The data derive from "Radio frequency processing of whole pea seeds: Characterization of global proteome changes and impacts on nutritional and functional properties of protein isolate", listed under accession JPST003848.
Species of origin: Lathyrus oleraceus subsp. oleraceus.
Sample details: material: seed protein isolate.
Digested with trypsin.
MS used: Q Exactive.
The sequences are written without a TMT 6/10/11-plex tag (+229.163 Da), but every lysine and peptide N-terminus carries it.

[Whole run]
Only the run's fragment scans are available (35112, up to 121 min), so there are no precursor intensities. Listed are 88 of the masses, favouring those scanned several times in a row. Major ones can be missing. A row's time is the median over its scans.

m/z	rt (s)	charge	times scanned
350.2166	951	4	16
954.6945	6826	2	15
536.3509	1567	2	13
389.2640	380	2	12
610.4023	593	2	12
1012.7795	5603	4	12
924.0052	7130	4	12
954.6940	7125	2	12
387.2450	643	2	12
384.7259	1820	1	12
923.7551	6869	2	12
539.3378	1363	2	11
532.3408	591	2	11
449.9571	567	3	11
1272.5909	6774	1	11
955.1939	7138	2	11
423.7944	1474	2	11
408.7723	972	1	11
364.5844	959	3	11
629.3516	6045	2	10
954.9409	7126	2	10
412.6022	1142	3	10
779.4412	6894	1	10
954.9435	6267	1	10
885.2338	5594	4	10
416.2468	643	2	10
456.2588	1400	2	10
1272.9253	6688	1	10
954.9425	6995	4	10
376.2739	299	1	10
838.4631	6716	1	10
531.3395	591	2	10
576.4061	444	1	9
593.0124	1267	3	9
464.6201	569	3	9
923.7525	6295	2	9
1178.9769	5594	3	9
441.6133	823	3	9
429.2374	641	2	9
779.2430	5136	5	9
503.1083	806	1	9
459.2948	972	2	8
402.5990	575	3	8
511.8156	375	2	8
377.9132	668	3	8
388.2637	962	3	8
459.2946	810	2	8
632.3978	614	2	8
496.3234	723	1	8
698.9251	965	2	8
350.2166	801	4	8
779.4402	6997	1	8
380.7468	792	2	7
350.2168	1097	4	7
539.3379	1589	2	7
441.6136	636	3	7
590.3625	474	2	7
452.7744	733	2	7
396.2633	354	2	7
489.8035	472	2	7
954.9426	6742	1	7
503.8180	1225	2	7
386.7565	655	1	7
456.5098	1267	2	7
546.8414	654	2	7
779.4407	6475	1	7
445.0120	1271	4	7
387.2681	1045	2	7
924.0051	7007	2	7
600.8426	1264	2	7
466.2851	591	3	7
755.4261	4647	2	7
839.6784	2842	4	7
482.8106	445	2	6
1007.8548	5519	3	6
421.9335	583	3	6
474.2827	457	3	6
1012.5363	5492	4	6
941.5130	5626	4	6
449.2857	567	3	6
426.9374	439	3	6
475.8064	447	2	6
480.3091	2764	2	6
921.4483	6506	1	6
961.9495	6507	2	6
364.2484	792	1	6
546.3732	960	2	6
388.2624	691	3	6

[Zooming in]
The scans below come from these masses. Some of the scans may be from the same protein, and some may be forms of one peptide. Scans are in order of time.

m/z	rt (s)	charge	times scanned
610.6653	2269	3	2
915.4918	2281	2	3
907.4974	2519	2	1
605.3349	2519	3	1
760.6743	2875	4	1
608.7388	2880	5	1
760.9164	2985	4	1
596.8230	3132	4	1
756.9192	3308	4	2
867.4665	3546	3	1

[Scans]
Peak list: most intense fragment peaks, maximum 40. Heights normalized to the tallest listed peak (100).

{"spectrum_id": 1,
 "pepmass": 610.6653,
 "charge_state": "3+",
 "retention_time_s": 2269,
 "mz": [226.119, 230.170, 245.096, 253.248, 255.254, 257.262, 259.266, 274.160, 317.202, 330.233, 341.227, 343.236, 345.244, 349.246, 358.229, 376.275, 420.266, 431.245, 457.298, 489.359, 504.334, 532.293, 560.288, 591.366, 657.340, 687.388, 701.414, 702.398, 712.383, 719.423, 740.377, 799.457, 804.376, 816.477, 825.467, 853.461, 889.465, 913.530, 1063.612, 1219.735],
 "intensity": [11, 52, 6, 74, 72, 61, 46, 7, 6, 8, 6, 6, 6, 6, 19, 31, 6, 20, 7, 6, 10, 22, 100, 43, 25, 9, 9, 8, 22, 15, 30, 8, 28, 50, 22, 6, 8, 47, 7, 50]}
Hits: {"SNEPM(ox)LPPQSQK": 0.99}
Interpreted peaks: internal-PQ = 226.12, cleaved tag = 230.17, internal-PM(ox) = 245.10, b1 = 317.20, y1 = 376.28, b2 = 431.25, y2 = 504.33, a3 = 532.29, b3 = 560.29, y3 = 591.37, b4 = 657.34, y4-H2O = 701.41, y4-NH3 = 702.40, y4 = 719.42, b5-CH4SO = 740.38, y5-NH3 = 799.46, b5 = 804.38, y5 = 816.48, b6-CH4SO = 853.46, y6 = 913.53

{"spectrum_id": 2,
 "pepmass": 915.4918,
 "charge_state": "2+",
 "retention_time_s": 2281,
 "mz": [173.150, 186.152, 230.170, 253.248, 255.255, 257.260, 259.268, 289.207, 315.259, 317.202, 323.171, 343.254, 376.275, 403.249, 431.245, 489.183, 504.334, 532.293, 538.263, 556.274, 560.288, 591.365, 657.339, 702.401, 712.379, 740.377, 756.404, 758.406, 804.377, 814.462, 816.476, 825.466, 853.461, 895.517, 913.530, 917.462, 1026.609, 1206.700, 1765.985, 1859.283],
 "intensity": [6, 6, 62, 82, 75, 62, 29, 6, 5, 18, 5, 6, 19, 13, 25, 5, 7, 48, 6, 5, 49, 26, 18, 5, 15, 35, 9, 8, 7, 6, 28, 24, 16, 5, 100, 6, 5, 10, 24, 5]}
Same neutral mass as scan 1, in a different charge state and at about the same time. Shared peaks include scan 1's b3, b4, b5, y1, y2, y3, y5 and y6.
Hits: {"SNEPM(ox)LPPQSQK": 0.99}
Interpreted peaks: cleaved tag = 230.17, a1 = 289.21, b1 = 317.20, internal-PPQ = 323.17, y1 = 376.28, a2 = 403.25, b2 = 431.25, y2 = 504.33, a3 = 532.29, internal-PPQSQ = 538.26, b3 = 560.29, y3 = 591.37, b4 = 657.34, y4-NH3 = 702.40, b5-CH4SO = 740.38, b5 = 804.38, y5 = 816.48, b6-CH4SO = 853.46, y6-H2O = 895.52, y6 = 913.53, b6 = 917.46, y7 = 1026.61, y9-CH4SO = 1206.70

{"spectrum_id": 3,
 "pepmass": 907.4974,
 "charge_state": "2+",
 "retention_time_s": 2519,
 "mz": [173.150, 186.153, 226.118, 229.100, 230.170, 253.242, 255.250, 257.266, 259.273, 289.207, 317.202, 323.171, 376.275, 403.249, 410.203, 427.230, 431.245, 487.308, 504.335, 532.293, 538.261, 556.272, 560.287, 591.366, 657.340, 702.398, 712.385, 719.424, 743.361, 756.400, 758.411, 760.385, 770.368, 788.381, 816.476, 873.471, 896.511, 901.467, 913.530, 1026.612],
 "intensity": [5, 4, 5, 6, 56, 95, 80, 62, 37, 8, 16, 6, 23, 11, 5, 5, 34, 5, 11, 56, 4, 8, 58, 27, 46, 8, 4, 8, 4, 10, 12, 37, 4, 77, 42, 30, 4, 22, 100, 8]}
Against scan 2, the neutral mass is about 15.99 Da lighter. The peaks in common include scan 2's b3, b4, y1, y2, y3, y5, y6 and y7. Shifted by that mass: that scan's b5 to 788.38, b6 to 901.47.
Hits: {"SNEPMLPPQSQK": 0.99}
Interpreted peaks: internal-PQ = 226.12, internal-PM = 229.10, cleaved tag = 230.17, a1 = 289.21, b1 = 317.20, internal-PPQ = 323.17, y1 = 376.28, a2 = 403.25, internal-PPQS = 410.20, b2 = 431.25, y2-NH3 = 487.31, y2 = 504.34, a3 = 532.29, internal-PPQSQ = 538.26, b3 = 560.29, y3 = 591.37, b4 = 657.34, y4-NH3 = 702.40, y4 = 719.42, a5 = 760.39, b5-H2O = 770.37, b5 = 788.38, y5 = 816.48, a6 = 873.47, y6-NH3 = 896.51, b6 = 901.47, y6 = 913.53, y7 = 1026.61

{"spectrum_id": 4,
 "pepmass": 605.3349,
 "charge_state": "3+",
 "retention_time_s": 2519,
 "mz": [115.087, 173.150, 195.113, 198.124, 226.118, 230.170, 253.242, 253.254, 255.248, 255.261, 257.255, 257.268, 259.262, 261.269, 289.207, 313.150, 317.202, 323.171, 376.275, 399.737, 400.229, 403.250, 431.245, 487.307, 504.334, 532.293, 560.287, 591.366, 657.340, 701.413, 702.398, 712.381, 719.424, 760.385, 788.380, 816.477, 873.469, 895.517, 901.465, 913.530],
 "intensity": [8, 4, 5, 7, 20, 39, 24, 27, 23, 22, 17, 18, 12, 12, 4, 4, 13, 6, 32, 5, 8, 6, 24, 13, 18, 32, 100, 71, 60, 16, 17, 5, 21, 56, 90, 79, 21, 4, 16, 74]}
The same neutral mass as scan 3, at another charge and at about the same time. Recurring here: that scan's b5, b6, y1, y2, y3, y4, y5 and y6.
Hits: {"SNEPMLPPQSQK": 0.99}
Interpreted peaks: internal-PP = 195.11, internal-PQ-CO = 198.12, internal-PQ = 226.12, cleaved tag = 230.17, a1 = 289.21, internal-PQS = 313.15, b1 = 317.20, internal-PPQ = 323.17, y1 = 376.28, y5-H2O 2+ = 399.74, y5-NH3 2+ = 400.23, a2 = 403.25, b2 = 431.25, y2-NH3 = 487.31, y2 = 504.33, a3 = 532.29, b3 = 560.29, y3 = 591.37, b4 = 657.34, y4-H2O = 701.41, y4-NH3 = 702.40, y4 = 719.42, a5 = 760.39, b5 = 788.38, y5 = 816.48, a6 = 873.47, y6-H2O = 895.52, b6 = 901.47, y6 = 913.53

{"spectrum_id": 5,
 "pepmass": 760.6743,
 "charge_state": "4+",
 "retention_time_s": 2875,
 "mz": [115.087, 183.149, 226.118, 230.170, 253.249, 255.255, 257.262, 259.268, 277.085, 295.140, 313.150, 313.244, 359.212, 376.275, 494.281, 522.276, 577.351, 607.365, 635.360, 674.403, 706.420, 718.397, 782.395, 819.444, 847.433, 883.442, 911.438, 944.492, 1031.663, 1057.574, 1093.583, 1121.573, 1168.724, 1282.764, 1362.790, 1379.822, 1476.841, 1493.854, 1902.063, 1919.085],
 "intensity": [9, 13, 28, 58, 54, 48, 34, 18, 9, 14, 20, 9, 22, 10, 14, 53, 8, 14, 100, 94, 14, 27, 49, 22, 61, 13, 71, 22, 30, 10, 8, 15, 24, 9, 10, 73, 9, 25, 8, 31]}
Hits: {"EYLM(ox)EPLPQSINPNHKPSNK": 0.90}
Interpreted peaks: internal-PQ = 226.12, cleaved tag = 230.17, internal-M(ox)E = 277.09, internal-PQS-H2O = 295.14, internal-PQS = 313.15, b1 = 359.21, y1 = 376.28, a2 = 494.28, b2 = 522.28, y3 = 577.35, a3 = 607.37, b3 = 635.36, y4 = 674.40, internal-PNHK = 706.42, b4-CH4SO = 718.40, b4 = 782.40, a5 = 883.44, b5 = 911.44, b6-CH4SO = 944.49, y5 = 1031.66, b7-CH4SO = 1057.57, a7 = 1093.58, b7 = 1121.57, y6 = 1168.72, y7 = 1282.76, y8-NH3 = 1362.79, y8 = 1379.82, y9-NH3 = 1476.84, y9 = 1493.85, y13-NH3 = 1902.06, y13 = 1919.09

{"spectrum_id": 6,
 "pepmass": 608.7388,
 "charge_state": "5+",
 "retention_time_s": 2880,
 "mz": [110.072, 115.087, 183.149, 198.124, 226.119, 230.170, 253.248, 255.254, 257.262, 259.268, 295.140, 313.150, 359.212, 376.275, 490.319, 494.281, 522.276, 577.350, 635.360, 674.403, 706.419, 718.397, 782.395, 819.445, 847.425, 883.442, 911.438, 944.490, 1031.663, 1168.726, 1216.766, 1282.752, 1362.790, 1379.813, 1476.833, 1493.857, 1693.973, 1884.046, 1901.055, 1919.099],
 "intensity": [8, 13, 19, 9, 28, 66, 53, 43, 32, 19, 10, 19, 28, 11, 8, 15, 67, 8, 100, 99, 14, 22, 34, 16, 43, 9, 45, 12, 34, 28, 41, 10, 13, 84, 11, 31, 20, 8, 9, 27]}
Same neutral mass as scan 5, at another charge and at about the same time. Recurring here: that scan's y3, y4, y5, y6, y7, y8, y9 and y13.
Hits: {"EYLM(ox)EPLPQSINPNHKPSNK": 0.99}
Interpreted peaks: immonium H = 110.07, internal-PQ-CO = 198.12, internal-PQ = 226.12, cleaved tag = 230.17, internal-PQS-H2O = 295.14, internal-PQS = 313.15, b1 = 359.21, y1 = 376.28, y2 = 490.32, a2 = 494.28, b2 = 522.28, y3 = 577.35, b3 = 635.36, y4 = 674.40, internal-PNHK = 706.42, b4-CH4SO = 718.40, b4 = 782.40, a5 = 883.44, b5 = 911.44, b6-CH4SO = 944.49, y5 = 1031.66, y6 = 1168.73, y7 = 1282.75, y8-NH3 = 1362.79, y8 = 1379.81, y9-NH3 = 1476.83, y9 = 1493.86, y11 = 1693.97, y13 = 1919.10

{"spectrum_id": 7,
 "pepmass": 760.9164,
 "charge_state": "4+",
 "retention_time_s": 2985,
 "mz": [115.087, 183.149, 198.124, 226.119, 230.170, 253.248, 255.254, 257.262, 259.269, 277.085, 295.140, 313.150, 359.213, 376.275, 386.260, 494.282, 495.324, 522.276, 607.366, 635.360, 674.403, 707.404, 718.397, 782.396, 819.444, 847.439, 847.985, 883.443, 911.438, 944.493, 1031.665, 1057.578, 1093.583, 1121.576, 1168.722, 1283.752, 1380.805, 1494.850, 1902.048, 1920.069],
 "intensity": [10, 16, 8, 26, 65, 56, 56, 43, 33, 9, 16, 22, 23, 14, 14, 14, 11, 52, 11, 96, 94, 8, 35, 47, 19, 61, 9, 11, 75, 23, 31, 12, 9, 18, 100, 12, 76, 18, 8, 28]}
Relative to scan 5, this peptide measures about 0.97 Da heavier. Shared peaks include that scan's b3, b4, b5, b7, y1, y4, y5 and y6. Shifted by that mass: scan 5's y7 to 1283.75, y8 to 1380.81, y9 to 1494.85, y13 to 1920.07.
Hits: {"EYLM(ox)EPLPQSINPN(deam)HKPSNK": 0.95}
Interpreted peaks: internal-PQ-CO = 198.12, internal-PQ = 226.12, cleaved tag = 230.17, internal-M(ox)E = 277.09, internal-PQS-H2O = 295.14, internal-PQS = 313.15, b1 = 359.21, y1 = 376.28, a2 = 494.28, internal-HK = 495.32, b2 = 522.28, a3 = 607.37, b3 = 635.36, y4 = 674.40, internal-PN(deam)HK = 707.40, b4-CH4SO = 718.40, b4 = 782.40, b5-CH4SO = 847.44, y11 2+ = 847.99, a5 = 883.44, b5 = 911.44, b6-CH4SO = 944.49, y5 = 1031.67, b7-CH4SO = 1057.58, a7 = 1093.58, b7 = 1121.58, y6 = 1168.72, y7 = 1283.75, y8 = 1380.81, y9 = 1494.85, y13-H2O = 1902.05, y13 = 1920.07

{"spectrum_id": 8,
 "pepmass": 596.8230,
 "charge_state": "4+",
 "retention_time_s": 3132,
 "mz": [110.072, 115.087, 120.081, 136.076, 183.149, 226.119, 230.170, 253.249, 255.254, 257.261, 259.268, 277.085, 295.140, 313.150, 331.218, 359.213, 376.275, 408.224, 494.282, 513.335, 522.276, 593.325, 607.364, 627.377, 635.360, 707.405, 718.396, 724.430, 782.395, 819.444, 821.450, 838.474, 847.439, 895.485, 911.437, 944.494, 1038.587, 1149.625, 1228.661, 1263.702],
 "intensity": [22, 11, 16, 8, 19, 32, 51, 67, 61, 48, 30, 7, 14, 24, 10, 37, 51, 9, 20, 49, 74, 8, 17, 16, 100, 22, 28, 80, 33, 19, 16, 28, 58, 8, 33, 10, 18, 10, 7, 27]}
Against scan 6, the neutral mass is about 655.39 Da lighter. The peaks in common include scan 6's b1, b2, b3, b4, b5 and y1. Shifted by that mass: scan 6's y6 to 513.34 (y2 here), y8 to 724.43 (y4 here), y9 to 838.47 (y5 here), y11 to 1038.59 (y7 here), y13 to 1263.70 (y9 here).
Hits: {"EYLM(ox)EPLPQSINPNHK": 0.99}
Interpreted peaks: immonium H = 110.07, immonium Y = 136.08, internal-PQ = 226.12, cleaved tag = 230.17, internal-M(ox)E = 277.09, internal-PQS-H2O = 295.14, internal-PQS = 313.15, a1 = 331.22, b1 = 359.21, y1 = 376.28, a2 = 494.28, y2 = 513.34, b2 = 522.28, a3 = 607.36, y3 = 627.38, b3 = 635.36, y4-NH3 = 707.41, b4-CH4SO = 718.40, y4 = 724.43, b4 = 782.40, y5-NH3 = 821.45, y5 = 838.47, b5-CH4SO = 847.44, b5 = 911.44, b6-CH4SO = 944.49, y7 = 1038.59, y8-NH3 = 1149.63, y9 = 1263.70

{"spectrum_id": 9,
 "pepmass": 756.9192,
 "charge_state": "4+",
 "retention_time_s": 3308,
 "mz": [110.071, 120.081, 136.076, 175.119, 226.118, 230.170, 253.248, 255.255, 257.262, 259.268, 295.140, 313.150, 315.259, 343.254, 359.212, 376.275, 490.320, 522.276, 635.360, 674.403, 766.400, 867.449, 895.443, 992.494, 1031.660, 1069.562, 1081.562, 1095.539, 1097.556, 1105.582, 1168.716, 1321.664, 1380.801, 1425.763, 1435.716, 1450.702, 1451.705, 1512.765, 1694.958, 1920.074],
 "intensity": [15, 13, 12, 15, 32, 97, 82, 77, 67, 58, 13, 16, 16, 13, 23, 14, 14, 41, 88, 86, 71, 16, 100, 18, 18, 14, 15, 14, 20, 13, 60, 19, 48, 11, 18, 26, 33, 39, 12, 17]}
Relative to scan 7, this peptide measures about 15.99 Da lighter. The peaks in common include that scan's b2, b3, y1, y4, y5, y6, y8 and y13. Shifted by that mass: scan 7's b4 to 766.40, b5 to 895.44, b7 to 1105.58.
Hits: {"EYLMEPLPQSINPN(deam)HKPSNK": 0.85, "EYLMEPLPQSIN(deam)PNHKPSNK": 0.05}
The peaks do not settle the modification site.
Interpreted peaks (best match): immonium H = 110.07, immonium Y = 136.08, internal-PQ = 226.12, cleaved tag = 230.17, internal-PQS-H2O = 295.14, internal-PQS = 313.15, b1 = 359.21, y1 = 376.28, y2 = 490.32, b2 = 522.28, b3 = 635.36, y4 = 674.40, b4 = 766.40, a5 = 867.45, b5 = 895.44, b6 = 992.49, y5 = 1031.66, b7 = 1105.58, y6 = 1168.72, y8 = 1380.80, y11 = 1694.96, y13 = 1920.07

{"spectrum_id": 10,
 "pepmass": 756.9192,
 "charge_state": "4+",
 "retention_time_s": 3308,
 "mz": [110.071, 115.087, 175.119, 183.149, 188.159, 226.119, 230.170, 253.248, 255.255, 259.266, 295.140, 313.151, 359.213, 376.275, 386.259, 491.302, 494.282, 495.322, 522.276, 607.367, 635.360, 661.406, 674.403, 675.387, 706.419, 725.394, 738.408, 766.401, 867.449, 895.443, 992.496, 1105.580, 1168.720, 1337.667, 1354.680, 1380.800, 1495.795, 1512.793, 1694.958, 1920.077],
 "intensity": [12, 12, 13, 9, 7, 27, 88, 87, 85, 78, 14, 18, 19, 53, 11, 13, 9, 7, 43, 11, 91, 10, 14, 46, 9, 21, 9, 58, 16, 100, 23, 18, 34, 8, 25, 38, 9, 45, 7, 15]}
Same precursor as scan 9 and at about the same time. A modification may sit on another residue here, which would move the fragments between the two sites. Recurring here: that scan's b4, b5, b6, b7, y1, y8, y11 and y13.
Hits: {"EYLMEPLPQSINPNHKPSN(deam)K": 0.90, "EYLMEPLPQSINPN(deam)HKPSNK": 0.10}
The peaks do not settle the modification site.
Interpreted peaks (best match): immonium H = 110.07, internal-PQ = 226.12, cleaved tag = 230.17, internal-PQS-H2O = 295.14, internal-PQS = 313.15, b1 = 359.21, y1 = 376.28, y2 = 491.30, a2 = 494.28, internal-HK = 495.32, b2 = 522.28, a3 = 607.37, b3 = 635.36, y4 = 675.39, internal-PNHK = 706.42, a4 = 738.41, b4 = 766.40, a5 = 867.45, b5 = 895.44, b6 = 992.50, b7 = 1105.58, y8 = 1380.80, b11-H2O = 1512.79, y11 = 1694.96, y13 = 1920.08

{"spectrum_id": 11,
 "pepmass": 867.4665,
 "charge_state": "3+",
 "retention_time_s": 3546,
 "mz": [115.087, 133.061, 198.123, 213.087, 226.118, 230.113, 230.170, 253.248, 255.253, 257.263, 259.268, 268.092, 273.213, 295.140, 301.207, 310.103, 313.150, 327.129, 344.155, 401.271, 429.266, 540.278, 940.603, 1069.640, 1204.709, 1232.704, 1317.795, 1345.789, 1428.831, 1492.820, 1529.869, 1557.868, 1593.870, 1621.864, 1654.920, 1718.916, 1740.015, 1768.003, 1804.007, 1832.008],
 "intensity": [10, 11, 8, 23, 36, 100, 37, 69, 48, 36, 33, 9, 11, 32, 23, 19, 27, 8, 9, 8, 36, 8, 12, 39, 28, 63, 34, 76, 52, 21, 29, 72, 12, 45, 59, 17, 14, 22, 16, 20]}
Hits: {"AQPGKEYLM(ox)EPLPQSINPN": 0.99}
Interpreted peaks: y1 = 133.06, internal-QP-CO = 198.12, y2-NH3 = 213.09, internal-QP = 226.12, y2 = 230.11, cleaved tag = 230.17, a1 = 273.21, internal-PQS-H2O = 295.14, b1 = 301.21, internal-PQS = 313.15, y3-NH3 = 327.13, y3 = 344.16, a2 = 401.27, b2 = 429.27, internal-PQSIN = 540.28, b5 = 940.60, b6 = 1069.64, a7 = 1204.71, b7 = 1232.70, a8 = 1317.80, b8 = 1345.79, b9-CH4SO = 1428.83, b9 = 1492.82, b10-CH4SO = 1557.87, a10 = 1593.87, b10 = 1621.86, b11-CH4SO = 1654.92, b11 = 1718.92, b12-CH4SO = 1768.00, a12 = 1804.01, b12 = 1832.01

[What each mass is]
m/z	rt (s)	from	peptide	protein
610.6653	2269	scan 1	SNEPM(ox)LPPQSQK	NADPH-dependent aldehyde reductase 1 (A0A9D4X4R2)
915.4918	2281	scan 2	SNEPM(ox)LPPQSQK	NADPH-dependent aldehyde reductase 1 (A0A9D4X4R2)
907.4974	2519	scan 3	SNEPMLPPQSQK	NADPH-dependent aldehyde reductase 1 (A0A9D4X4R2)
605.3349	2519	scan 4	SNEPMLPPQSQK	NADPH-dependent aldehyde reductase 1 (A0A9D4X4R2)
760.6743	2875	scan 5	EYLM(ox)EPLPQSINPNHKPSNK	NADPH-dependent aldehyde reductase 1 (A0A9D4X4R2)
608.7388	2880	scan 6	EYLM(ox)EPLPQSINPNHKPSNK	NADPH-dependent aldehyde reductase 1 (A0A9D4X4R2)
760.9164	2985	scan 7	EYLM(ox)EPLPQSINPN(deam)HKPSNK	NADPH-dependent aldehyde reductase 1 (A0A9D4X4R2)
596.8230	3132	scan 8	EYLM(ox)EPLPQSINPNHK	NADPH-dependent aldehyde reductase 1 (A0A9D4X4R2)
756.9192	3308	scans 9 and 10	EYLMEPLPQSINPNHKPSN(deam)K (site uncertain)	NADPH-dependent aldehyde reductase 1 (A0A9D4X4R2)
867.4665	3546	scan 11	AQPGKEYLM(ox)EPLPQSINPN	NADPH-dependent aldehyde reductase 1 (A0A9D4X4R2)

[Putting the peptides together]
- Scans 1, 2, 3, 4, 5, 6, 7, 8, 9, 10 and 11: 4 peptides of NADPH-dependent aldehyde reductase 1 (KIW84_040221, A0A9D4X4R2). These scans cover residues 3-39 of its 293 residues.